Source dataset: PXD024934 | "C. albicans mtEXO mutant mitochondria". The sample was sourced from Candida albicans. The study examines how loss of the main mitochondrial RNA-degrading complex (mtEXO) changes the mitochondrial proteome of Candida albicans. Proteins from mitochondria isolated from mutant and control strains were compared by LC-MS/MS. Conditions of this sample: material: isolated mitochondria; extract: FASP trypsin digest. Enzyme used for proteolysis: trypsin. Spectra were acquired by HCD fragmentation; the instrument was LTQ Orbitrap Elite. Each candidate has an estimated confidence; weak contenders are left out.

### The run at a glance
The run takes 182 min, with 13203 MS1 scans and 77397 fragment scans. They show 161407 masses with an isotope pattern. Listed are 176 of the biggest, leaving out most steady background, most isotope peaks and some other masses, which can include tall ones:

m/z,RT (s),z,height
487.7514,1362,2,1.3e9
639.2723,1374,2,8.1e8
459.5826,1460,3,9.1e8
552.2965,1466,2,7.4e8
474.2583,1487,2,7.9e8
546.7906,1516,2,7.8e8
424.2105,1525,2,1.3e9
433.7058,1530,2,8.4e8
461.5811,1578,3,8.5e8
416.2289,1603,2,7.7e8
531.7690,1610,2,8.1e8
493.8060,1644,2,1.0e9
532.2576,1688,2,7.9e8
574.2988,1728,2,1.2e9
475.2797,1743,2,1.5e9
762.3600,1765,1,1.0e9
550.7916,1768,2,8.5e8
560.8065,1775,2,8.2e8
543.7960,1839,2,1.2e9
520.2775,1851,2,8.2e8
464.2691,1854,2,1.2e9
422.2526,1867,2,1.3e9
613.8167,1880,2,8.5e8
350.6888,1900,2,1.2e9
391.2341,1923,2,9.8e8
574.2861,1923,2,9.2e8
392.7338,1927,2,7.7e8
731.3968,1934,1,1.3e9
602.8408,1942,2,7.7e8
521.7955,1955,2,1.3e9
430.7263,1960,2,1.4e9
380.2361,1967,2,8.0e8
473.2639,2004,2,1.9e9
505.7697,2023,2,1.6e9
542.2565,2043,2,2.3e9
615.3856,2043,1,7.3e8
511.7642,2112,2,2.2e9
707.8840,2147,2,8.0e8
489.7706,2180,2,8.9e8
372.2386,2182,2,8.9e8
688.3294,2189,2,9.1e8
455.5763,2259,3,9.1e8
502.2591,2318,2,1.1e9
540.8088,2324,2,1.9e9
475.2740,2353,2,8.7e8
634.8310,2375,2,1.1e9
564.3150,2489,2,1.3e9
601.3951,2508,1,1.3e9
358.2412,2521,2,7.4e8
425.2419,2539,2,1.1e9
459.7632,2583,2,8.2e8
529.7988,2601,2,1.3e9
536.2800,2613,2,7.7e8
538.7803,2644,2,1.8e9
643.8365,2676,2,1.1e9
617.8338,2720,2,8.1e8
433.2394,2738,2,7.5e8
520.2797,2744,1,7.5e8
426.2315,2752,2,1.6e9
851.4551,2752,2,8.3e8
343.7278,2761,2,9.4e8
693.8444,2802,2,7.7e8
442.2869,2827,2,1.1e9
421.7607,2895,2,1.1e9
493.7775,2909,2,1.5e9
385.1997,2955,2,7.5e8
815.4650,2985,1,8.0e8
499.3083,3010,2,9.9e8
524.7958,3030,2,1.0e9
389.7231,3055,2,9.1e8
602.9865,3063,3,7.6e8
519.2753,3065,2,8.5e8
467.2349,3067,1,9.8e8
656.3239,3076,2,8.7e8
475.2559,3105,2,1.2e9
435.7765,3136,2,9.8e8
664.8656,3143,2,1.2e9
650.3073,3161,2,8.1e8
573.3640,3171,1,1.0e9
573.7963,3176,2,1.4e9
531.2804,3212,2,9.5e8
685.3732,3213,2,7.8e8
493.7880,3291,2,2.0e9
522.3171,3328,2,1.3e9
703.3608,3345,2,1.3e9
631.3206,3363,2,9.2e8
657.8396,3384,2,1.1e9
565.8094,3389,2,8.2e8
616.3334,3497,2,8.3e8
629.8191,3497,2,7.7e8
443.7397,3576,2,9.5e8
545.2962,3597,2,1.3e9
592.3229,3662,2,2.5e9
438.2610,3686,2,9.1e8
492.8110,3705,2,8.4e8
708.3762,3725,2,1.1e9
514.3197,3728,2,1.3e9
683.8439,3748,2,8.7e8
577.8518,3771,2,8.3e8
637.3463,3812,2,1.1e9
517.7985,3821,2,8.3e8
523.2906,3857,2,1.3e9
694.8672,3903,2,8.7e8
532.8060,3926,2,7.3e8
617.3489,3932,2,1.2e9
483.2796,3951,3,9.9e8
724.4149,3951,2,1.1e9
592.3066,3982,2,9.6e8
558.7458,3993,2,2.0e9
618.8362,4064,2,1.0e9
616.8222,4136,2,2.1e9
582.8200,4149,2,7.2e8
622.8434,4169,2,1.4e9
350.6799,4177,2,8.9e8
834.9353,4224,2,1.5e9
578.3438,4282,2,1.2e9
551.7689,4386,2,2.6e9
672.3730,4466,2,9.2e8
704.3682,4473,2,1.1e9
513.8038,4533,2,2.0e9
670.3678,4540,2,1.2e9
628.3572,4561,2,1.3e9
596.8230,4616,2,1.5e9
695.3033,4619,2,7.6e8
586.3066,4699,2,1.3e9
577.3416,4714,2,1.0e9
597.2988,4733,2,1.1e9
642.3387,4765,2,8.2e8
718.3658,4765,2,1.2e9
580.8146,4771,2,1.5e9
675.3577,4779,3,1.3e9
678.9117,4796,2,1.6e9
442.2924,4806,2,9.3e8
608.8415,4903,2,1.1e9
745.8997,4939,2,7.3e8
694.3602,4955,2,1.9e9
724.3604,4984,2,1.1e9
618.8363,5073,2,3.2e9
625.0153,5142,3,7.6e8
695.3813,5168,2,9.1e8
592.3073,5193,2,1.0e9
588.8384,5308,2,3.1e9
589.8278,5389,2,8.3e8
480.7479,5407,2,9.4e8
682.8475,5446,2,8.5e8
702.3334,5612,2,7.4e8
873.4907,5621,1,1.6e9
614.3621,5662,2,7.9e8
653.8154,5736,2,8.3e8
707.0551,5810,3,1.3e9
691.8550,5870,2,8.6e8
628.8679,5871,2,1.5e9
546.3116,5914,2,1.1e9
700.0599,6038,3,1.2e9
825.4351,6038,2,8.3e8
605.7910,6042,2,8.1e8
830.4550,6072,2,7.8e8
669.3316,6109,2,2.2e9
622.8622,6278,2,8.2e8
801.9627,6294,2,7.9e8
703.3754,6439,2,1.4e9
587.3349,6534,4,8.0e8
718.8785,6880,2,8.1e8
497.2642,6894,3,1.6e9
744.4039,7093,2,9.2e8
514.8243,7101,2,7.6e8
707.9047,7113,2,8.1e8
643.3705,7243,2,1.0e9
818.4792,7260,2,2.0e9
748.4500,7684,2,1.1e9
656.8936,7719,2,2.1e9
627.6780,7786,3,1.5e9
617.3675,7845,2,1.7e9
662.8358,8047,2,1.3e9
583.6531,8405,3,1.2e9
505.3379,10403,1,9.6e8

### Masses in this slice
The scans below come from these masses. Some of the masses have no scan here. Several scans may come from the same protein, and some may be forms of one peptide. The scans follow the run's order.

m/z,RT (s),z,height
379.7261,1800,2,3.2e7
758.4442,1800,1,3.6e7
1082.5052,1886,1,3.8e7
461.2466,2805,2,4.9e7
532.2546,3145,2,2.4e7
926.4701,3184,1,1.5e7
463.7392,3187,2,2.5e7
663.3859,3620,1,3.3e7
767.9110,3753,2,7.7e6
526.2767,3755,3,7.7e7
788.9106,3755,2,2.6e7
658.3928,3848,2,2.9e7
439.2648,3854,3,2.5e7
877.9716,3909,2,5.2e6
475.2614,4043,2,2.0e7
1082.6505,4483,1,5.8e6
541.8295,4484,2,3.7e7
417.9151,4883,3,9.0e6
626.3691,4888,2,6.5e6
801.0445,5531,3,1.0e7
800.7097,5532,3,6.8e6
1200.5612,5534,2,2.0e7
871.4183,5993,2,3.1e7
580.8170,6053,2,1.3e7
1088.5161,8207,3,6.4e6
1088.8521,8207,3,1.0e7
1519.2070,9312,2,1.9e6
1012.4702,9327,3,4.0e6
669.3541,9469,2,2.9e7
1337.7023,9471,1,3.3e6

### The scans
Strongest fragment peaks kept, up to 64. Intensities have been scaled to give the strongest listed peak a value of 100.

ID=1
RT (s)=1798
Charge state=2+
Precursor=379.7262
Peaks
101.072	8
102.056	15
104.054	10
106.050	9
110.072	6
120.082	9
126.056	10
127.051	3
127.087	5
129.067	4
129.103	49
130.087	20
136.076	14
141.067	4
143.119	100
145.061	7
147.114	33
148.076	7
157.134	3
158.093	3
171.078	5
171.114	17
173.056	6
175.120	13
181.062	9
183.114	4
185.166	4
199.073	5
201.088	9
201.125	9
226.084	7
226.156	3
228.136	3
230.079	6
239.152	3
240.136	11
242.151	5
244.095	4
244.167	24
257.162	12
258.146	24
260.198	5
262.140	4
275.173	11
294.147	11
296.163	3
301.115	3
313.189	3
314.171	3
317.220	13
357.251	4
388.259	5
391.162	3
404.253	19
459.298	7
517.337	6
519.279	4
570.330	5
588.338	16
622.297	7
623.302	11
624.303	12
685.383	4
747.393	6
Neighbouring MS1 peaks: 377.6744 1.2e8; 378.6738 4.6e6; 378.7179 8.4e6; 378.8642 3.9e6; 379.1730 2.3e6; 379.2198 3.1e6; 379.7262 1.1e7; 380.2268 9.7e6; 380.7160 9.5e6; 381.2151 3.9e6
ID: GLEAIQK
ID confidence: very likely
Not ruled out: -
Source protein: Acyl-CoA dehydrogenase (CAALFM_CR08920WA, A0A1D8PTU4)
Fragment matches: [(147.114, "y1+"), (275.173, "y2+"), (388.259, "y3+"), (459.298, "y4+"), (588.338, "y5+"), (171.114, "b2+"), (129.103, "y1-H2O+"), (130.087, "y1-NH3+"), (257.162, "y2-H2O+"), (258.146, "y2-NH3+"), (570.330, "y5-H2O+"), (143.119, "a2+"), (296.163, "internal LEA-H2O"), (313.189, "internal AIQ"), (314.171, "internal LEA"), (101.072, "imm(Q)"), (102.056, "imm(E)")]

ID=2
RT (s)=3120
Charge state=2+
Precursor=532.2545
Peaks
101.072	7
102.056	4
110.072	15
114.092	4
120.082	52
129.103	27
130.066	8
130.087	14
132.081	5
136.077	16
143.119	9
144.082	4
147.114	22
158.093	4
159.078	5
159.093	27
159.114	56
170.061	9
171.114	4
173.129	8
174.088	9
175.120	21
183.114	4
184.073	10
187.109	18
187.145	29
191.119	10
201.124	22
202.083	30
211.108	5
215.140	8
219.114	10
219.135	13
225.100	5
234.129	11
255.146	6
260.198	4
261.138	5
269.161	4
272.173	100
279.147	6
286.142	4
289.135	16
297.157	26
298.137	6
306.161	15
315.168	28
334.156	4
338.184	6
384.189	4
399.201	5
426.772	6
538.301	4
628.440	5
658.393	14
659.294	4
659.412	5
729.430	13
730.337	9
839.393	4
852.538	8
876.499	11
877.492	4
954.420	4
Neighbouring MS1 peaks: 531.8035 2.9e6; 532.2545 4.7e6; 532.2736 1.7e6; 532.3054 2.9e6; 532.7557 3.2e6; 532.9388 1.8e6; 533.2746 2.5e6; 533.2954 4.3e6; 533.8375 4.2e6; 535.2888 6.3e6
ID: WFASGAGDPR
ID confidence: very likely
Not ruled out: -
Source protein: Acyl-CoA dehydrogenase (CAALFM_CR08920WA, A0A1D8PTU4)
Fragment matches: [(175.120, "y1+"), (272.173, "y2+"), (730.337, "y8+"), (334.156, "b2+"), (158.093, "y1-NH3+"), (255.146, "y2-NH3+"), (659.294, "b7-H2O+"), (306.161, "a2+"), (120.082, "imm(F)"), (159.093, "imm(W)")]

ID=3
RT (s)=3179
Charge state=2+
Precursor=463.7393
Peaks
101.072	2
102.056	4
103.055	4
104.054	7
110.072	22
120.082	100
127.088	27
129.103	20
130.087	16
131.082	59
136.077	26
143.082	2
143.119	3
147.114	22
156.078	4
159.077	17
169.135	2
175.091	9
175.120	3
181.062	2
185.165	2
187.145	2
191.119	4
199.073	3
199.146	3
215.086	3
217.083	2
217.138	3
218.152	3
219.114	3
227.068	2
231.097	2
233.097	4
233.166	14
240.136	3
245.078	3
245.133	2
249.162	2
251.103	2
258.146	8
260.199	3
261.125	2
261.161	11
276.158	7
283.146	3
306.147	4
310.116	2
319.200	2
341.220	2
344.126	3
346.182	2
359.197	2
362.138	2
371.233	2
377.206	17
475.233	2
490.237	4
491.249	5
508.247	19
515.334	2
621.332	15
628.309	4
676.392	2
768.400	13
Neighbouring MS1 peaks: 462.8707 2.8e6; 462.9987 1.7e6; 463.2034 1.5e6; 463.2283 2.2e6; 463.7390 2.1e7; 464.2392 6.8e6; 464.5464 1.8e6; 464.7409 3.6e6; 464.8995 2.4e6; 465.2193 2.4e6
ID: SAFLMTEK
ID confidence: near certain
Not ruled out: -
Source protein: Acyl-CoA dehydrogenase (CAALFM_CR08920WA, A0A1D8PTU4)
Fragment matches: [(147.114, "y1+"), (276.158, "y2+"), (377.206, "y3+"), (508.247, "y4+"), (621.332, "y5+"), (768.400, "y6+"), (159.077, "b2+"), (306.147, "b3+"), (129.103, "y1-H2O+"), (130.087, "y1-NH3+"), (258.146, "y2-H2O+"), (359.197, "y3-H2O+"), (490.237, "y4-H2O+"), (131.082, "a2+"), (191.119, "internal AF-CO"), (215.086, "internal MT-H2O"), (217.138, "internal LM-CO"), (219.114, "internal AF"), (231.097, "internal TE"), (233.097, "internal MT"), (233.166, "internal FL-CO"), (245.133, "internal LM"), (261.161, "internal FL"), (346.182, "internal LMT"), (362.138, "internal MTE"), (102.056, "imm(E)"), (104.054, "imm(M)"), (120.082, "imm(F)")]

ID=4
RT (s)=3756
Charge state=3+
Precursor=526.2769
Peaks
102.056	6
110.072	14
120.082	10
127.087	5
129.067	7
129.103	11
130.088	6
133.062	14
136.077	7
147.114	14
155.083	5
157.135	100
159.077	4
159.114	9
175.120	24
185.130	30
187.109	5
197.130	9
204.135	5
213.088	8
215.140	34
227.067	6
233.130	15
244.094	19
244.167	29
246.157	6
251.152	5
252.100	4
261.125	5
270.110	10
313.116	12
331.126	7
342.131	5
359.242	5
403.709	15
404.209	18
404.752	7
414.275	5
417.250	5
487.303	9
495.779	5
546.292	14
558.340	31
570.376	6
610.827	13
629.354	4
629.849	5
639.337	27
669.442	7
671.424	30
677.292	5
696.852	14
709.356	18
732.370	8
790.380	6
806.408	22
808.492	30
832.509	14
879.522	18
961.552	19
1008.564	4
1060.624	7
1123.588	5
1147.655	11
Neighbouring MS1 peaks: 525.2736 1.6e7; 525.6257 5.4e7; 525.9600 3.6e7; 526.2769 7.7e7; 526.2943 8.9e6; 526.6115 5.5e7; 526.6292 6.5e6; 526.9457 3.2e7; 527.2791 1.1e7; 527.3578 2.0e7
ID: IADGPDEAHLAQLAR
ID confidence: near certain
Not ruled out: -
Source protein: Acyl-CoA dehydrogenase (CAALFM_CR08920WA, A0A1D8PTU4)
Fragment matches: [(175.120, "y1+"), (246.157, "y2+"), (359.242, "y3+"), (487.303, "y4+"), (558.340, "y5+"), (671.424, "y6+"), (879.522, "y8+"), (1008.564, "y9+"), (1123.588, "y10+"), (610.827, "y11++"), (639.337, "y12++"), (696.852, "y13++"), (732.370, "y14++"), (185.130, "b2+"), (495.779, "y9-H2O++"), (157.135, "a2+"), (127.087, "internal GP-CO"), (155.083, "internal GP"), (213.088, "internal PD"), (244.094, "internal ADG"), (251.152, "internal HL"), (270.110, "internal DGP"), (342.131, "internal PDE"), (102.056, "imm(E)"), (110.072, "imm(H)")]
Another precursor seems to contribute: AIDQSVEYVRPLGK [z=3] - y1+ 147.114, y2+ 204.135, y4+ 414.275, y5+ 570.376, y6+ 669.442, y7+ 832.509, y8+ 961.552, y9+ 1060.624, y10+ 1147.655

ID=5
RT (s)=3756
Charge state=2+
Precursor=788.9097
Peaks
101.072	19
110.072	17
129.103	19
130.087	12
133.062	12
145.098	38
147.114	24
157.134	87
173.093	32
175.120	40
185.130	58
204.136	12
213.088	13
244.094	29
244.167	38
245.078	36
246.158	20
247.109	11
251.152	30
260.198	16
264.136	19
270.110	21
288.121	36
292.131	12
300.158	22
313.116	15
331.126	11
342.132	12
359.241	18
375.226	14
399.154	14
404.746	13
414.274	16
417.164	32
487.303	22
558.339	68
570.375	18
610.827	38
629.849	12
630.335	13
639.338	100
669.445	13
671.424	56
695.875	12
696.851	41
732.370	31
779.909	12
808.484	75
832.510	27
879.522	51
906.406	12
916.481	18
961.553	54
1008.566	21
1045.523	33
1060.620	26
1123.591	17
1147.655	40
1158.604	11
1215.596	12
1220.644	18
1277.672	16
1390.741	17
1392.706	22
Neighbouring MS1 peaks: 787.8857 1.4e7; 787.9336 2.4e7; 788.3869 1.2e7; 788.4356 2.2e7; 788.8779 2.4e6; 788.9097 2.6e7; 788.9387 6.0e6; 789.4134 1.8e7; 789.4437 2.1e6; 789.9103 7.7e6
Same neutral mass as scan 4, at another charge and at about the same time. Recurring here: that scan's y6+, y8+, y9+, y10+, y11++, y12++, y13++ and y14++.
ID: IADGPDEAHLAQLAR
ID confidence: near certain
Not ruled out: -
Source protein: Acyl-CoA dehydrogenase (CAALFM_CR08920WA, A0A1D8PTU4)
Fragment matches: [(175.120, "y1+"), (246.158, "y2+"), (359.241, "y3+"), (487.303, "y4+"), (558.339, "y5+"), (671.424, "y6+"), (808.484, "y7+"), (404.746, "y7++"), (879.522, "y8+"), (1008.566, "y9+"), (1123.591, "y10+"), (1220.644, "y11+"), (610.827, "y11++"), (1277.672, "y12+"), (639.338, "y12++"), (1392.706, "y13+"), (696.851, "y13++"), (732.370, "y14++"), (185.130, "b2+"), (300.158, "b3+"), (906.406, "b9+"), (630.335, "y12-H2O++"), (157.134, "a2+"), (779.909, "p-H2O++"), (213.088, "internal PD"), (244.094, "internal ADG"), (245.078, "internal DE"), (251.152, "internal HL"), (270.110, "internal DGP"), (342.132, "internal PDE"), (399.154, "internal GPDE"), (101.072, "imm(Q)"), (110.072, "imm(H)")]
Another precursor seems to contribute: AIDQSVEYVRPLGK [z=2] - y1+ 147.114, y2+ 204.136, y4+ 414.274, y5+ 570.375, y6+ 669.445, y7+ 832.510, y8+ 961.553, y9+ 1060.620, y10+ 1147.655, y12+ 1390.741

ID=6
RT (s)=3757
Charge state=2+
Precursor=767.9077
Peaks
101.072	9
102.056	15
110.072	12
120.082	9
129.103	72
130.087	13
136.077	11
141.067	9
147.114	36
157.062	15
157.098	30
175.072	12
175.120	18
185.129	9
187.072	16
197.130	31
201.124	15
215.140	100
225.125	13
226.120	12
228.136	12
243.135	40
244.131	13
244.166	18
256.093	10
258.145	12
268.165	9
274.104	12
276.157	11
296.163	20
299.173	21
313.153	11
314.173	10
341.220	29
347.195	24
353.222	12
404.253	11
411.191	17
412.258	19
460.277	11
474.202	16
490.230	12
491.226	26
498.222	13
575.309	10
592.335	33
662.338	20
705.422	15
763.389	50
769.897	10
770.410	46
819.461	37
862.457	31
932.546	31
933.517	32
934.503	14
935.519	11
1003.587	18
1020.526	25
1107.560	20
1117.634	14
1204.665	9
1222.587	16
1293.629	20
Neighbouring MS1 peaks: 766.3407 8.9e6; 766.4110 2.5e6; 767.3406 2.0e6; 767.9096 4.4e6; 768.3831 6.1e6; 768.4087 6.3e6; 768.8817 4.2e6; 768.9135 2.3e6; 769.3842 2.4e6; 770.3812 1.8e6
ID: GVSSSNALNISTSAVK
ID confidence: near certain
Not ruled out: -
Source protein: Acyl-CoA dehydrogenase (CAALFM_CR08920WA, A0A1D8PTU4)
Fragment matches: [(147.114, "y1+"), (404.253, "y4+"), (592.335, "y6+"), (705.422, "y7+"), (819.461, "y8+"), (932.546, "y9+"), (1003.587, "y10+"), (1117.634, "y11+"), (1204.665, "y12+"), (157.098, "b2+"), (244.131, "b3+"), (130.087, "y1-NH3+"), (575.309, "y6-NH3+"), (226.120, "b3-H2O+"), (313.153, "b4-H2O+"), (129.103, "a2+"), (258.145, "internal SAV"), (299.173, "internal NAL"), (341.220, "internal LNI"), (412.258, "internal ALNI")]

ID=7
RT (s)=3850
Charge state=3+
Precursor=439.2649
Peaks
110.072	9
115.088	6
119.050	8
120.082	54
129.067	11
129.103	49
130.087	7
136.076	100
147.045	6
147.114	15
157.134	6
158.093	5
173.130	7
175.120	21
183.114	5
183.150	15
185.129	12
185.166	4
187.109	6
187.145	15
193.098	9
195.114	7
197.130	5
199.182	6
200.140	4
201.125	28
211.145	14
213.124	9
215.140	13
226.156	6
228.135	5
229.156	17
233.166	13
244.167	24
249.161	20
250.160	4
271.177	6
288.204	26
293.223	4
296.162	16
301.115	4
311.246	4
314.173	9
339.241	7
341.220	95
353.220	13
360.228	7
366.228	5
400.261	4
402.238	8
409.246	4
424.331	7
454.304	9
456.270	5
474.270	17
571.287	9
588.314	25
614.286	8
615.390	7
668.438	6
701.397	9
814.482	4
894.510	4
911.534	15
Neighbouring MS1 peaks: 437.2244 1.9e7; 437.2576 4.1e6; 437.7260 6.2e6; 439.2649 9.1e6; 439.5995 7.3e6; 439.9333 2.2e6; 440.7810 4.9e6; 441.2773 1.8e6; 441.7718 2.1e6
ID: YLKPLLNGEIR
ID confidence: near certain
Not ruled out: -
Source protein: Acyl-CoA dehydrogenase (CAALFM_CR08920WA, A0A1D8PTU4)
Fragment matches: [(175.120, "y1+"), (288.204, "y2+"), (474.270, "y4+"), (588.314, "y5+"), (701.397, "y6+"), (814.482, "y7+"), (911.534, "y8+"), (456.270, "y8++"), (615.390, "b5+"), (158.093, "y1-NH3+"), (271.177, "y2-NH3+"), (571.287, "y5-NH3+"), (894.510, "y8-NH3+"), (249.161, "a2+"), (301.115, "internal NGE"), (339.241, "internal LKP"), (341.220, "internal LLN"), (136.076, "imm(Y)")]

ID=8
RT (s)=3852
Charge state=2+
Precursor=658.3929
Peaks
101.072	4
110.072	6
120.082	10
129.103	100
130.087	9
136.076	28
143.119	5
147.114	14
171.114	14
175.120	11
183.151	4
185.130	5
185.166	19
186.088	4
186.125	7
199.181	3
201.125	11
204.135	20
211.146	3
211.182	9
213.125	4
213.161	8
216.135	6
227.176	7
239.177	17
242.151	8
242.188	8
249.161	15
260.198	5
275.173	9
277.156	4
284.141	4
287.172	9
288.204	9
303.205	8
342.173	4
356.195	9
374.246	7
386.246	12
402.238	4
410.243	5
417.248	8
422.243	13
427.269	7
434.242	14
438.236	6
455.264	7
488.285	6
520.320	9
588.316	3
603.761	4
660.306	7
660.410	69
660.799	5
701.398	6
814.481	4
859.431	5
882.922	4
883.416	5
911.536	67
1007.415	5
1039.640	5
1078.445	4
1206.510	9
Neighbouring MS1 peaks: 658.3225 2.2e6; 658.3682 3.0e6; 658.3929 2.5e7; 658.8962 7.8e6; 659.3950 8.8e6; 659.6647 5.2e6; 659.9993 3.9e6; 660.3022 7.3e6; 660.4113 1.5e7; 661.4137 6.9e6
The same neutral mass as scan 7, in a different charge state and at about the same time. The peaks in common include that scan's y1+, y2+, y5+, y6+, y7+ and y8+.
ID: YLKPLLNGEIR
ID confidence: near certain
Not ruled out: -
Source protein: Acyl-CoA dehydrogenase (CAALFM_CR08920WA, A0A1D8PTU4)
Fragment matches: [(175.120, "y1+"), (288.204, "y2+"), (417.248, "y3+"), (588.316, "y5+"), (701.398, "y6+"), (814.481, "y7+"), (911.536, "y8+"), (1039.640, "y9+"), (520.320, "y9++"), (277.156, "b2+"), (249.161, "a2+"), (136.076, "imm(Y)")]

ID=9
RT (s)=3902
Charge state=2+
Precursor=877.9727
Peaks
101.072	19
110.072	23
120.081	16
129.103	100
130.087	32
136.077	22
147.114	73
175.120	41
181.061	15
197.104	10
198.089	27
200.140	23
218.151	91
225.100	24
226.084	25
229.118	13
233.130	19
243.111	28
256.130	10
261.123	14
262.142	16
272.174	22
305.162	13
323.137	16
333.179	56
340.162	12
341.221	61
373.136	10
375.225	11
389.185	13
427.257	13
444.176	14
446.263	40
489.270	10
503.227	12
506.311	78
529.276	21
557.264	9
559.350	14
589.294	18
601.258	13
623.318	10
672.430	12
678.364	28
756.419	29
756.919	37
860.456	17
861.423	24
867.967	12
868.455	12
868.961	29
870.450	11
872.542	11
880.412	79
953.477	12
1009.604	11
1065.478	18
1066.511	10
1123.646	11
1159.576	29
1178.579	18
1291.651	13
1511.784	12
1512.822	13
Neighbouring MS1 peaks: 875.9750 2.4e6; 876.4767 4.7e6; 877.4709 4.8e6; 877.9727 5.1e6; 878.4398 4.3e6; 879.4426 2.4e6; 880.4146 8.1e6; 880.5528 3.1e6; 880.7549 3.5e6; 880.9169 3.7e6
ID: QNPYQNHTVLIIDAK with an M+1 precursor
ID confidence: very likely
Not ruled out: -
Source protein: Acyl-CoA dehydrogenase (CAALFM_CR08920WA, A0A1D8PTU4)
Fragment matches: [(147.114, "y1+"), (218.151, "y2+"), (333.179, "y3+"), (446.263, "y4+"), (559.350, "y5+"), (672.430, "y6+"), (872.542, "y8+"), (1009.604, "y9+"), (1123.646, "y10+"), (756.419, "y13++"), (243.111, "b2+"), (340.162, "b3+"), (503.227, "b4+"), (129.103, "y1-H2O+"), (130.087, "y1-NH3+"), (200.140, "y2-H2O+"), (225.100, "b2-H2O+"), (226.084, "b2-NH3+"), (323.137, "b3-NH3+"), (1065.478, "b9-NH3+"), (1178.579, "b10-NH3+"), (589.294, "b10-H2O++"), (1291.651, "b11-NH3+"), (101.072, "a1+"), (868.455, "p-H2O++"), (868.961, "p-NH3++"), (229.118, "internal ID"), (233.130, "internal PY-CO"), (261.123, "internal PY"), (389.185, "internal PYQ"), (110.072, "imm(H)"), (136.077, "imm(Y)"), (756.919, "y13++ iso1")]

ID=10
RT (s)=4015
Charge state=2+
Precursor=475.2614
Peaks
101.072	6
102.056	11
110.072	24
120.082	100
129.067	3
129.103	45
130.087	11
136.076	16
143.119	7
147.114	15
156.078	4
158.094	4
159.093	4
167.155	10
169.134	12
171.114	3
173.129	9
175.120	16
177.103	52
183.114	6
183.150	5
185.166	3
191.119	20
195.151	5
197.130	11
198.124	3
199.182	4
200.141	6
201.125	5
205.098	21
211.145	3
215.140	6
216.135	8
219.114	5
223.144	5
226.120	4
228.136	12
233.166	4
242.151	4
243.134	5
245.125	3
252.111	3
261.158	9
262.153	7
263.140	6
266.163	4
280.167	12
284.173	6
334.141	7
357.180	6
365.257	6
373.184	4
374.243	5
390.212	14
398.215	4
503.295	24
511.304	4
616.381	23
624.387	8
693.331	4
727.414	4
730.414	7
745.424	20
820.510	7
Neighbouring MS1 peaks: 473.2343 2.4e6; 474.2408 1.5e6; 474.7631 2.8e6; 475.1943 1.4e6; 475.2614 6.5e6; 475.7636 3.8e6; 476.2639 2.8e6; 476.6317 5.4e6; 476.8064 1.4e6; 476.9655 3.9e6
ID: GFELIQSR
ID confidence: near certain
Not ruled out: -
Source protein: Acyl-CoA dehydrogenase (CAALFM_CR08920WA, A0A1D8PTU4)
Fragment matches: [(175.120, "y1+"), (262.153, "y2+"), (390.212, "y3+"), (503.295, "y4+"), (616.381, "y5+"), (745.424, "y6+"), (205.098, "b2+"), (334.141, "b3+"), (158.094, "y1-NH3+"), (245.125, "y2-NH3+"), (373.184, "y3-NH3+"), (727.414, "y6-H2O+"), (177.103, "a2+"), (215.140, "internal EL-CO"), (242.151, "internal IQ"), (243.134, "internal EL"), (101.072, "imm(Q)"), (102.056, "imm(E)"), (120.082, "imm(F)")]

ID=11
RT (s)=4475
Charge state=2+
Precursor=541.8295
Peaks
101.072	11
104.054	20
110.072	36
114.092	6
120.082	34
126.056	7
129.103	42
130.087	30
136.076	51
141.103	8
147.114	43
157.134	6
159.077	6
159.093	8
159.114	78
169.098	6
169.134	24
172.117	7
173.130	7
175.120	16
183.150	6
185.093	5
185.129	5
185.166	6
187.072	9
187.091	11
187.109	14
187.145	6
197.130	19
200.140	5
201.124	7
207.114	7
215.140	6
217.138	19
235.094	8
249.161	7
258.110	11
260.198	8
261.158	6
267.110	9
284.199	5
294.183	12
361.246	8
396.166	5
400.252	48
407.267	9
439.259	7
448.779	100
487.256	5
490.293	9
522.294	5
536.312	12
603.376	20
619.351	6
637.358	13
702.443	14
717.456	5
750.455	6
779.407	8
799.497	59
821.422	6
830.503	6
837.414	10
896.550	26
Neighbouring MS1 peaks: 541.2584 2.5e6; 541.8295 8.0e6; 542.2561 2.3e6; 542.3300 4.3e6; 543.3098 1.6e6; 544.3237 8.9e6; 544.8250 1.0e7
ID: SVPPVIETLK
ID confidence: near certain
Not ruled out: -
Source protein: Acyl-CoA dehydrogenase (CAALFM_CR08920WA, A0A1D8PTU4)
Fragment matches: [(147.114, "y1+"), (260.198, "y2+"), (361.246, "y3+"), (490.293, "y4+"), (603.376, "y5+"), (702.443, "y6+"), (799.497, "y7+"), (400.252, "y7++"), (896.550, "y8+"), (448.779, "y8++"), (187.109, "b2+"), (129.103, "y1-H2O+"), (130.087, "y1-NH3+"), (169.098, "b2-H2O+"), (159.114, "a2+"), (169.134, "internal VP-CO"), (187.145, "internal TL-CO"), (197.130, "internal VP"), (215.140, "internal TL"), (294.183, "internal VPP"), (407.267, "internal PPVI"), (439.259, "internal PVIE"), (536.312, "internal PPVIE"), (637.358, "internal PPVIET")]

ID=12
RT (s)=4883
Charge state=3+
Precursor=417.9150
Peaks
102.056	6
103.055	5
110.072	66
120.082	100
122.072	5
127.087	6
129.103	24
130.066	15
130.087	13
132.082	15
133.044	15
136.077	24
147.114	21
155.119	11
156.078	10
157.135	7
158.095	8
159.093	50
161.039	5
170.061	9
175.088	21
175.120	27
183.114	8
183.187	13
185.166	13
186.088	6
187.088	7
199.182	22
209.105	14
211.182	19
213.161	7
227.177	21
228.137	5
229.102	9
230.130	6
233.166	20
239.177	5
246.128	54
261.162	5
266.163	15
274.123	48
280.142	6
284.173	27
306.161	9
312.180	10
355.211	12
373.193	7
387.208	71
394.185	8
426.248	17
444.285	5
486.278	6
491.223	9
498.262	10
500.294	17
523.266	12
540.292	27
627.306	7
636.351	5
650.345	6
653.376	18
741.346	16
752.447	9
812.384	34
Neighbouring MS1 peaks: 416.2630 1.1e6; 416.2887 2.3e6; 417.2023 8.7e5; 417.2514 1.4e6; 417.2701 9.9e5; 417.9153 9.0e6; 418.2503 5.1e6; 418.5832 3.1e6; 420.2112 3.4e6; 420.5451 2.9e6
ID: C[+57.0215]LLLVLNAAHK
ID confidence: near certain
Not ruled out: -
Source protein: Acyl-CoA dehydrogenase (CAALFM_CR08920WA, A0A1D8PTU4)
Fragment matches: [(147.114, "y1+"), (284.173, "y2+"), (355.211, "y3+"), (426.248, "y4+"), (540.292, "y5+"), (653.376, "y6+"), (752.447, "y7+"), (274.123, "b2+"), (387.208, "b3+"), (500.294, "b4+"), (129.103, "y1-H2O+"), (130.087, "y1-NH3+"), (266.163, "y2-H2O+"), (523.266, "y5-NH3+"), (636.351, "y6-NH3+"), (133.044, "a1+"), (246.128, "a2+"), (280.142, "internal AAH"), (394.185, "internal NAAH"), (110.072, "imm(H)")]

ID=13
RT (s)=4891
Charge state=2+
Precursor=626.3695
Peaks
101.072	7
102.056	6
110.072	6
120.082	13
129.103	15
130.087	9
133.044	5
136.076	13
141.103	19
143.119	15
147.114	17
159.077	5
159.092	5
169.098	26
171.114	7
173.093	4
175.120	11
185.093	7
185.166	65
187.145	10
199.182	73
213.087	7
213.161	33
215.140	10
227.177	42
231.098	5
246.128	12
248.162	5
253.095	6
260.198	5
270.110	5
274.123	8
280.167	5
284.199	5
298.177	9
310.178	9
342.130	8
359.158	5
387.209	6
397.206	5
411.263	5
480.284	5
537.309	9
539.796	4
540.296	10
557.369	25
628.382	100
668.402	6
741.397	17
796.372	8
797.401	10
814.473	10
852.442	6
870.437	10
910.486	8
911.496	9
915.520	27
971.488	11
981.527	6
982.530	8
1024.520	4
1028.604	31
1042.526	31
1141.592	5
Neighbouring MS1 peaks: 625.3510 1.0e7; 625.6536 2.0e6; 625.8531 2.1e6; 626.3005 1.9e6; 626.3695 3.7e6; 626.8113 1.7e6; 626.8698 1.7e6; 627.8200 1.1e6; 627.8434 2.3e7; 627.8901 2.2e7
Same neutral mass as scan 12, in a different charge state and at about the same time. Shared peaks include that scan's b2+, b3+, y1+ and y5+.
ID: C[+57.0215]LLLVLNAAHK
ID confidence: very likely
Not ruled out: -
Source protein: Acyl-CoA dehydrogenase (CAALFM_CR08920WA, A0A1D8PTU4)
Fragment matches: [(147.114, "y1+"), (540.296, "y5+"), (274.123, "b2+"), (387.209, "b3+"), (129.103, "y1-H2O+"), (130.087, "y1-NH3+"), (133.044, "a1+"), (246.128, "a2+"), (110.072, "imm(H)")]

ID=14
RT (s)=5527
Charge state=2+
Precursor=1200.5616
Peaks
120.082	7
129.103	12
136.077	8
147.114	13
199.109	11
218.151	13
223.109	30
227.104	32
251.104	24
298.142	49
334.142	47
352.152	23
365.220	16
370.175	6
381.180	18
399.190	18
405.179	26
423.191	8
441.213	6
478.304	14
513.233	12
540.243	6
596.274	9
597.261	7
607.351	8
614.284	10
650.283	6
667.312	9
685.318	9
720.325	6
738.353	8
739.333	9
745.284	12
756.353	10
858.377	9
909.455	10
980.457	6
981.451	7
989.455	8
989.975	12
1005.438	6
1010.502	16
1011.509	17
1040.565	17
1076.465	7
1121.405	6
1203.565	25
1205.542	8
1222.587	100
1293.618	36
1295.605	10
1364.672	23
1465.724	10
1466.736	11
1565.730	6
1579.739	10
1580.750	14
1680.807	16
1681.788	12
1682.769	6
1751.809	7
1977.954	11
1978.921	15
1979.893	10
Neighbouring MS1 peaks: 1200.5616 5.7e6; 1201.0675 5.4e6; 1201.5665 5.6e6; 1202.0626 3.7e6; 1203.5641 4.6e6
ID: SYTAPEATNTAAPDTGNMELFAK
ID confidence: near certain
Not ruled out: -
Source protein: Acyl-CoA dehydrogenase (CAALFM_CR08920WA, A0A1D8PTU4)
Fragment matches: [(147.114, "y1+"), (218.151, "y2+"), (365.220, "y3+"), (478.304, "y4+"), (607.351, "y5+"), (909.455, "y8+"), (1010.502, "y9+"), (1222.587, "y11+"), (1293.618, "y12+"), (1364.672, "y13+"), (1465.724, "y14+"), (1579.739, "y15+"), (1680.807, "y16+"), (1977.954, "y19+"), (989.455, "y19++"), (251.104, "b2+"), (352.152, "b3+"), (423.191, "b4+"), (720.325, "b7+"), (129.103, "y1-H2O+"), (1205.542, "y11-NH3+"), (980.457, "y19-H2O++"), (334.142, "b3-H2O+"), (405.179, "b4-H2O+"), (223.109, "a2+"), (199.109, "internal PE-CO"), (227.104, "internal PE"), (298.142, "internal APE"), (399.190, "internal TAPE"), (513.233, "internal PEATN"), (614.284, "internal PEATNT"), (120.082, "imm(F)"), (136.077, "imm(Y)"), (1011.509, "y9+ iso1"), (1466.736, "y14+ iso1"), (1580.750, "y15+ iso1")]

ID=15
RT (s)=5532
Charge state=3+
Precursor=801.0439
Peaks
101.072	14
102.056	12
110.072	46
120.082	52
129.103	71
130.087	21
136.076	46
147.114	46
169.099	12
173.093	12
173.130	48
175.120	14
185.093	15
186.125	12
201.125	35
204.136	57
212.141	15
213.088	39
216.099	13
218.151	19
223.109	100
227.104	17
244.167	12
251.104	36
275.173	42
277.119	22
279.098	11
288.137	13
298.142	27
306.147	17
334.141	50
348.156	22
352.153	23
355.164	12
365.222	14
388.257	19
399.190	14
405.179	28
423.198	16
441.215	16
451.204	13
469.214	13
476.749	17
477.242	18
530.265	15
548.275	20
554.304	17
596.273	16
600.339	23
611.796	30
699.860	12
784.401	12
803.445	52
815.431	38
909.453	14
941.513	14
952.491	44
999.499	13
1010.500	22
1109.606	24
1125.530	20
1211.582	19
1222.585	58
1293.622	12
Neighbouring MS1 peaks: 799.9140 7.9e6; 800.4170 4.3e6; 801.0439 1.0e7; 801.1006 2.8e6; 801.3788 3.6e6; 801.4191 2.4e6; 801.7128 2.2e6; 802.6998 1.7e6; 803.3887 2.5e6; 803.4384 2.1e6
ID: SYTAPEATNTAAPDTGNMELFAK with an M+1 precursor
ID confidence: very likely
Not ruled out: -
Source protein: Acyl-CoA dehydrogenase (CAALFM_CR08920WA, A0A1D8PTU4)
Fragment matches: [(147.114, "y1+"), (218.151, "y2+"), (365.222, "y3+"), (909.453, "y8+"), (1010.500, "y9+"), (1125.530, "y10+"), (1222.585, "y11+"), (611.796, "y11++"), (1293.622, "y12+"), (251.104, "b2+"), (352.153, "b3+"), (129.103, "y1-H2O+"), (130.087, "y1-NH3+"), (201.125, "y2-NH3+"), (334.141, "b3-H2O+"), (405.179, "b4-H2O+"), (223.109, "a2+"), (298.142, "internal APE"), (355.164, "internal AAPD"), (399.190, "internal TAPE"), (102.056, "imm(E)"), (120.082, "imm(F)"), (136.076, "imm(Y)")]

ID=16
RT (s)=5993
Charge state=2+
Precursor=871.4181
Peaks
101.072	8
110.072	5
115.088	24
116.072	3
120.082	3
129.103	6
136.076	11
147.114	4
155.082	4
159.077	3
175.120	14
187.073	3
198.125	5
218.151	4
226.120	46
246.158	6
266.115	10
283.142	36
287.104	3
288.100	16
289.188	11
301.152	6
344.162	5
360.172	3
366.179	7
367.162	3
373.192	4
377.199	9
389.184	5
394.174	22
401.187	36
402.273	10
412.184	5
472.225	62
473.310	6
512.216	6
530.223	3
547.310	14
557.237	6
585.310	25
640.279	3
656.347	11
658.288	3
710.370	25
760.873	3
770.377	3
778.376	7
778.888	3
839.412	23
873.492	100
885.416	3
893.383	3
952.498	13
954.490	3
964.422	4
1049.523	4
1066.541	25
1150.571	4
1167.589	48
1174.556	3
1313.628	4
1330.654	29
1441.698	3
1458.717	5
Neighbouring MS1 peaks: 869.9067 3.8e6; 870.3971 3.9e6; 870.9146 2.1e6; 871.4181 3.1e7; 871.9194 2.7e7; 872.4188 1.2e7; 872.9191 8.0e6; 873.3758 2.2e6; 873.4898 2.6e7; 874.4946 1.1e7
ID: EGPQYTNLEYGLMAR
ID confidence: near certain
Not ruled out: -
Source protein: Acyl-CoA dehydrogenase (CAALFM_CR08920WA, A0A1D8PTU4)
Fragment matches: [(175.120, "y1+"), (246.158, "y2+"), (377.199, "y3+"), (547.310, "y5+"), (710.370, "y6+"), (839.412, "y7+"), (952.498, "y8+"), (1066.541, "y9+"), (1167.589, "y10+"), (1330.654, "y11+"), (1458.717, "y12+"), (187.073, "b2+"), (412.184, "b4+"), (360.172, "y3-NH3+"), (1049.523, "y9-NH3+"), (1150.571, "y10-NH3+"), (1313.628, "y11-NH3+"), (1441.698, "y12-NH3+"), (266.115, "b3-H2O+"), (394.174, "b4-H2O+"), (557.237, "b5-H2O+"), (658.288, "b6-H2O+"), (885.416, "b8-H2O+"), (159.077, "a2+"), (283.142, "internal GPQ"), (373.192, "internal GLMA"), (389.184, "internal PQY"), (101.072, "imm(Q)"), (136.076, "imm(Y)")]

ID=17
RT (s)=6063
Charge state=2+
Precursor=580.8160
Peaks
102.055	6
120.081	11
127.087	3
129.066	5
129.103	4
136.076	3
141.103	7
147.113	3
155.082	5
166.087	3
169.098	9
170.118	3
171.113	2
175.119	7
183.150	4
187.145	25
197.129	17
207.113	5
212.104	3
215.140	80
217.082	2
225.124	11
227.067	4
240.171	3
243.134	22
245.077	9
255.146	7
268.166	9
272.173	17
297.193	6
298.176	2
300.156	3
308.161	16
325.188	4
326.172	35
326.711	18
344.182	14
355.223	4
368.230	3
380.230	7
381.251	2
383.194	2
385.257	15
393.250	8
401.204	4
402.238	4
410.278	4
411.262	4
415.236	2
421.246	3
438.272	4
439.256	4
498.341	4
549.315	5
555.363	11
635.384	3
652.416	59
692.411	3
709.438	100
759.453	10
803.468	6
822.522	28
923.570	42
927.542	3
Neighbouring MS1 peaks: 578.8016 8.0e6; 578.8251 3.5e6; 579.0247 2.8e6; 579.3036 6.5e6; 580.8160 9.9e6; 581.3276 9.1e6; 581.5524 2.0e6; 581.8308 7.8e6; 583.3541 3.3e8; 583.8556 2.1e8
ID: EDIPAVFLEK
ID confidence: very likely
Not ruled out: -
Source protein: Acyl-CoA dehydrogenase (CAALFM_CR08920WA, A0A1D8PTU4)
Fragment matches: [(147.113, "y1+"), (635.384, "y5+"), (803.468, "y7+"), (402.238, "y7++"), (245.077, "b2+"), (129.103, "y1-H2O+"), (227.067, "b2-H2O+"), (102.055, "a1+"), (217.082, "a2+"), (120.081, "imm(F)")]

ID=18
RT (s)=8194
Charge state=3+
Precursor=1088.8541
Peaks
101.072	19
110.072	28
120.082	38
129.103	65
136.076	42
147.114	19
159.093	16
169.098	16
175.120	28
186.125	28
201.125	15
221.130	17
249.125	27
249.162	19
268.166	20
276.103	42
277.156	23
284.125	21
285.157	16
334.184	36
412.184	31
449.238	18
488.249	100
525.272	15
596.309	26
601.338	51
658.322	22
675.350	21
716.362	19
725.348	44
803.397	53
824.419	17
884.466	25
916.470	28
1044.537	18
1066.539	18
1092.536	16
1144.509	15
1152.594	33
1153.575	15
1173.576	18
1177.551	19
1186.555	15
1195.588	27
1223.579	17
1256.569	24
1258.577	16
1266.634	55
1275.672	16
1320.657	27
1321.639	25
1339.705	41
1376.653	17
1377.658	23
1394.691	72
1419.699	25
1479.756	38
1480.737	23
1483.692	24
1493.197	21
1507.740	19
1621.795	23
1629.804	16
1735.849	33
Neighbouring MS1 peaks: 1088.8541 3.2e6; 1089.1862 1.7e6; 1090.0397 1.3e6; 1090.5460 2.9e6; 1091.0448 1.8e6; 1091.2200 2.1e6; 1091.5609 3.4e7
ID: TKDFVNDYC[+57.0215]LPADQIYFEQLSDIPSER with an M+1 precursor
ID confidence: very likely
Not ruled out: -
Source protein: Acyl-CoA dehydrogenase (CAALFM_CR08920WA, A0A1D8PTU4)
Fragment matches: [(175.120, "y1+"), (488.249, "y4+"), (601.338, "y5+"), (716.362, "y6+"), (803.397, "y7+"), (916.470, "y8+"), (1044.537, "y9+"), (1173.576, "y10+"), (1320.657, "y11+"), (1483.692, "y12+"), (1256.569, "b10+"), (1377.658, "y23-H2O++"), (284.125, "internal PAD"), (412.184, "internal PADQ"), (525.272, "internal PADQI"), (101.072, "imm(Q)"), (120.082, "imm(F)"), (136.076, "imm(Y)")]

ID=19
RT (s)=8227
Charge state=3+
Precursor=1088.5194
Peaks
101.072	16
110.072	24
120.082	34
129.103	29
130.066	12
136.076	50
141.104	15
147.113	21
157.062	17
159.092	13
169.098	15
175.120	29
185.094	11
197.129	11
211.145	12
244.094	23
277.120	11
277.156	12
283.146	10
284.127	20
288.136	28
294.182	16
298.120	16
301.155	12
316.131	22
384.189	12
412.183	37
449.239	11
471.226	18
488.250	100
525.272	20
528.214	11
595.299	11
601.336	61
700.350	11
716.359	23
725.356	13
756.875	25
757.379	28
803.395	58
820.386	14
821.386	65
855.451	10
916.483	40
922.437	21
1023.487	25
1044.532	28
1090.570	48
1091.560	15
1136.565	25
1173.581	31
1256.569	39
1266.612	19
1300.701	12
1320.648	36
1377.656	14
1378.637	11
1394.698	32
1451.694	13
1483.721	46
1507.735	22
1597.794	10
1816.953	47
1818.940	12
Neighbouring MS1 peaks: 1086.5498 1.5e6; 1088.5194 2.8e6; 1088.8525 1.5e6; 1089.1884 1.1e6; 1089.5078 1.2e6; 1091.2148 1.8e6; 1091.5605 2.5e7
ID: TKDFVNDYC[+57.0215]LPADQIYFEQLSDIPSER
ID confidence: very likely
Not ruled out: -
Source protein: Acyl-CoA dehydrogenase (CAALFM_CR08920WA, A0A1D8PTU4)
Fragment matches: [(175.120, "y1+"), (488.250, "y4+"), (601.336, "y5+"), (716.359, "y6+"), (803.395, "y7+"), (916.483, "y8+"), (1044.532, "y9+"), (1173.581, "y10+"), (1320.648, "y11+"), (1483.721, "y12+"), (820.386, "b7+"), (1256.569, "b10+"), (471.226, "y4-NH3+"), (1377.656, "y23-H2O++"), (1451.694, "y24-NH3++"), (141.104, "internal PA-CO"), (169.098, "internal PA"), (185.094, "internal PS"), (211.145, "internal LP"), (244.094, "internal DQ"), (277.120, "internal FE"), (277.156, "internal IY"), (284.127, "internal PAD"), (412.183, "internal PADQ"), (525.272, "internal PADQI"), (101.072, "imm(Q)"), (120.082, "imm(F)"), (136.076, "imm(Y)")]

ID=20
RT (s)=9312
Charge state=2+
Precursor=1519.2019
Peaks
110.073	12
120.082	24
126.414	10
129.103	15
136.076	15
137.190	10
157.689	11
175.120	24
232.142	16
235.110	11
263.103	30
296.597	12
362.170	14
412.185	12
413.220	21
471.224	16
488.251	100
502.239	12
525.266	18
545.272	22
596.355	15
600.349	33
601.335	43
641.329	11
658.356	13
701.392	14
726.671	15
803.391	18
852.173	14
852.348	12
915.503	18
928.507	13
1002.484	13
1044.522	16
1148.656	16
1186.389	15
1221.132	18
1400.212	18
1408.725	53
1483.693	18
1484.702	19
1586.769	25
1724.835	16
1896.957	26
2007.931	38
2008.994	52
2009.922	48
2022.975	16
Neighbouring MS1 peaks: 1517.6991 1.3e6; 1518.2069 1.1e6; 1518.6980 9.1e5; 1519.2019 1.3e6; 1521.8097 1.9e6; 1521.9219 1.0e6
ID: DFVNDYC[+57.0215]LPADQIYFEQLSDIPSER with an M+3 precursor
ID confidence: likely
Not ruled out: DFVN[+0.9840]DYC[+57.0215]LPADQIYFEQLSDIPSER with an M+2 precursor [long shot]
Source protein: Acyl-CoA dehydrogenase (CAALFM_CR08920WA, A0A1D8PTU4)
Fragment matches for the first candidate: [(175.120, "y1+"), (488.251, "y4+"), (601.335, "y5+"), (803.391, "y7+"), (1044.522, "y9+"), (1483.693, "y12+"), (1724.835, "y14+"), (2007.931, "y17+"), (263.103, "b2+"), (362.170, "b3+"), (471.224, "y4-NH3+"), (235.110, "a2+"), (412.185, "internal PADQ"), (525.266, "internal PADQI"), (120.082, "imm(F)"), (136.076, "imm(Y)"), (1484.702, "y12+ iso1")]

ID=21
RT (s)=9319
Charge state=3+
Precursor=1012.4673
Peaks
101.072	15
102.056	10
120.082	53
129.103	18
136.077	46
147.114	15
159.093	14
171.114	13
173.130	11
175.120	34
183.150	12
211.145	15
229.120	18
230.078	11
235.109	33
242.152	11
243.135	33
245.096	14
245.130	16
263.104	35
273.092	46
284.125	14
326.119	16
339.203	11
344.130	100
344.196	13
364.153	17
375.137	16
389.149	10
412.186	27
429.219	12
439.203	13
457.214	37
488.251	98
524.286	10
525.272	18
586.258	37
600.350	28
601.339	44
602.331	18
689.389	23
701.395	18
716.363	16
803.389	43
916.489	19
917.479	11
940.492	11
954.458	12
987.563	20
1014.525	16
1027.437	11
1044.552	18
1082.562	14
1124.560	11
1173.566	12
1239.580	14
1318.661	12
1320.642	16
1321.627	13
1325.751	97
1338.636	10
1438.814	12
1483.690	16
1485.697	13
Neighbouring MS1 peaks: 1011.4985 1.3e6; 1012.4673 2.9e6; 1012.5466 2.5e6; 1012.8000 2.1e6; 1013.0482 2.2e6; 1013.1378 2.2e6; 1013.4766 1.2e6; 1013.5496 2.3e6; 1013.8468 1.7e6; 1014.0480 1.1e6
ID: DFVNDYC[+57.0215]LPADQIYFEQLSDIPSER with an M+1 precursor
ID confidence: very likely
Not ruled out: DFVNDYC[+57.0215]LPADQ[+0.9840]IYFEQLSDIPSER [long shot]
Source protein: Acyl-CoA dehydrogenase (CAALFM_CR08920WA, A0A1D8PTU4)
Fragment matches for the first candidate: [(175.120, "y1+"), (488.251, "y4+"), (601.339, "y5+"), (716.363, "y6+"), (803.389, "y7+"), (916.489, "y8+"), (1044.552, "y9+"), (1173.566, "y10+"), (1320.642, "y11+"), (1483.690, "y12+"), (263.104, "b2+"), (1027.437, "b8+"), (245.096, "b2-H2O+"), (235.109, "a2+"), (284.125, "internal PAD"), (412.186, "internal PADQ"), (525.272, "internal PADQI"), (101.072, "imm(Q)"), (102.056, "imm(E)"), (120.082, "imm(F)"), (136.077, "imm(Y)")]

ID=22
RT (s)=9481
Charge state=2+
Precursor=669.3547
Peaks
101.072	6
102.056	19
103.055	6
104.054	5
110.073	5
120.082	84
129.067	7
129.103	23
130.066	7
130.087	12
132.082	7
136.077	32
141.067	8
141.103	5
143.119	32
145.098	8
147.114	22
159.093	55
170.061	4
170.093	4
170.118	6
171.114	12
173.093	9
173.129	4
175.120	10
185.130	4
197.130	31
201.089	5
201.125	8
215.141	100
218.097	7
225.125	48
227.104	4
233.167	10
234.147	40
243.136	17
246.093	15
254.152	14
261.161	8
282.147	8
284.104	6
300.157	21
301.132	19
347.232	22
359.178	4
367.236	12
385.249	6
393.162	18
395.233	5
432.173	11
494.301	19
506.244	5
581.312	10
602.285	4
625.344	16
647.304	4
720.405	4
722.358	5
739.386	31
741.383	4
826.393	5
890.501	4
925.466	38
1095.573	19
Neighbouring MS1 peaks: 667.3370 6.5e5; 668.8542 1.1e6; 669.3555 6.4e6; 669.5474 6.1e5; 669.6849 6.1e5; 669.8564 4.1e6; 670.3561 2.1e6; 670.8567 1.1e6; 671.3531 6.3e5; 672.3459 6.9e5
ID: ELGLWNMFLSK
ID confidence: near certain
Not ruled out: -
Source protein: Acyl-CoA dehydrogenase (CAALFM_CR08920WA, A0A1D8PTU4)
Fragment matches: [(147.114, "y1+"), (234.147, "y2+"), (347.232, "y3+"), (494.301, "y4+"), (625.344, "y5+"), (739.386, "y6+"), (925.466, "y7+"), (1095.573, "y9+"), (243.136, "b2+"), (300.157, "b3+"), (129.103, "y1-H2O+"), (130.087, "y1-NH3+"), (722.358, "y6-NH3+"), (225.125, "b2-H2O+"), (282.147, "b3-H2O+"), (395.233, "b4-H2O+"), (581.312, "b5-H2O+"), (826.393, "b7-H2O+"), (102.056, "a1+"), (215.141, "a2+"), (143.119, "internal LG-CO"), (171.114, "internal LG"), (173.129, "internal LS-CO"), (201.125, "internal LS"), (218.097, "internal NM-CO"), (233.167, "internal FL-CO"), (246.093, "internal NM"), (261.161, "internal FL"), (301.132, "internal WN"), (393.162, "internal NMF"), (432.173, "internal WNM"), (506.244, "internal NMFL"), (104.054, "imm(M)"), (120.082, "imm(F)"), (159.093, "imm(W)")]

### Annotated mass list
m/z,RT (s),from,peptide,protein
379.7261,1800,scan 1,GLEAIQK,Acyl-CoA dehydrogenase (A0A1D8PTU4)
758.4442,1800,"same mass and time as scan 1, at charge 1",GLEAIQK,Acyl-CoA dehydrogenase (A0A1D8PTU4)
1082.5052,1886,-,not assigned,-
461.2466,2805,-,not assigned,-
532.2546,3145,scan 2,WFASGAGDPR,Acyl-CoA dehydrogenase (A0A1D8PTU4)
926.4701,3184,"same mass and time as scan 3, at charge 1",SAFLMTEK,Acyl-CoA dehydrogenase (A0A1D8PTU4)
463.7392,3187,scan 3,SAFLMTEK,Acyl-CoA dehydrogenase (A0A1D8PTU4)
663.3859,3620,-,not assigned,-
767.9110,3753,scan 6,GVSSSNALNISTSAVK,Acyl-CoA dehydrogenase (A0A1D8PTU4)
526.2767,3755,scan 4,IADGPDEAHLAQLAR,Acyl-CoA dehydrogenase (A0A1D8PTU4)
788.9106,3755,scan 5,IADGPDEAHLAQLAR,Acyl-CoA dehydrogenase (A0A1D8PTU4)
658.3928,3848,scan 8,YLKPLLNGEIR,Acyl-CoA dehydrogenase (A0A1D8PTU4)
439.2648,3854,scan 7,YLKPLLNGEIR,Acyl-CoA dehydrogenase (A0A1D8PTU4)
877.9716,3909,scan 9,QNPYQNHTVLIIDAK with an M+1 precursor,Acyl-CoA dehydrogenase (A0A1D8PTU4)
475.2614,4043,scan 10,GFELIQSR,Acyl-CoA dehydrogenase (A0A1D8PTU4)
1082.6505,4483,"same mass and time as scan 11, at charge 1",SVPPVIETLK,Acyl-CoA dehydrogenase (A0A1D8PTU4)
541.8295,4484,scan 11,SVPPVIETLK,Acyl-CoA dehydrogenase (A0A1D8PTU4)
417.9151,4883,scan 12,C[+57.0215]LLLVLNAAHK,Acyl-CoA dehydrogenase (A0A1D8PTU4)
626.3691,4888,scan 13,C[+57.0215]LLLVLNAAHK,Acyl-CoA dehydrogenase (A0A1D8PTU4)
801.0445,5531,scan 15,SYTAPEATNTAAPDTGNMELFAK with an M+1 precursor,Acyl-CoA dehydrogenase (A0A1D8PTU4)
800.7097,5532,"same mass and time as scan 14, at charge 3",SYTAPEATNTAAPDTGNMELFAK,Acyl-CoA dehydrogenase (A0A1D8PTU4)
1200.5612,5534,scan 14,SYTAPEATNTAAPDTGNMELFAK,Acyl-CoA dehydrogenase (A0A1D8PTU4)
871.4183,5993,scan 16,EGPQYTNLEYGLMAR,Acyl-CoA dehydrogenase (A0A1D8PTU4)
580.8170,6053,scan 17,EDIPAVFLEK,Acyl-CoA dehydrogenase (A0A1D8PTU4)
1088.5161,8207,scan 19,TKDFVNDYC[+57.0215]LPADQIYFEQLSDIPSER,Acyl-CoA dehydrogenase (A0A1D8PTU4)
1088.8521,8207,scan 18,TKDFVNDYC[+57.0215]LPADQIYFEQLSDIPSER with an M+1 precursor,Acyl-CoA dehydrogenase (A0A1D8PTU4)
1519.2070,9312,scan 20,DFVNDYC[+57.0215]LPADQIYFEQLSDIPSER with an M+3 precursor (uncertain),Acyl-CoA dehydrogenase (A0A1D8PTU4)
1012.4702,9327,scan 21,DFVNDYC[+57.0215]LPADQIYFEQLSDIPSER with an M+1 precursor,Acyl-CoA dehydrogenase (A0A1D8PTU4)
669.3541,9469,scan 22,ELGLWNMFLSK,Acyl-CoA dehydrogenase (A0A1D8PTU4)
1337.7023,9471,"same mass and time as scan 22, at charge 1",ELGLWNMFLSK,Acyl-CoA dehydrogenase (A0A1D8PTU4)

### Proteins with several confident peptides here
- Scans 1, 2, 3, 4, 5, 6, 7, 8, 9, 10, 11, 12, 13, 14, 15, 16, 17, 18, 19, 20, 21 and 22: 16 peptides of Acyl-CoA dehydrogenase (CAALFM_CR08920WA, A0A1D8PTU4). These scans cover residues 5-14, 19-52, 55-64, 69-79, 83-97, 102-124, 134-168, 181-190, 205-219, 271-278, 335-345 and 403-417 of its 440 residues.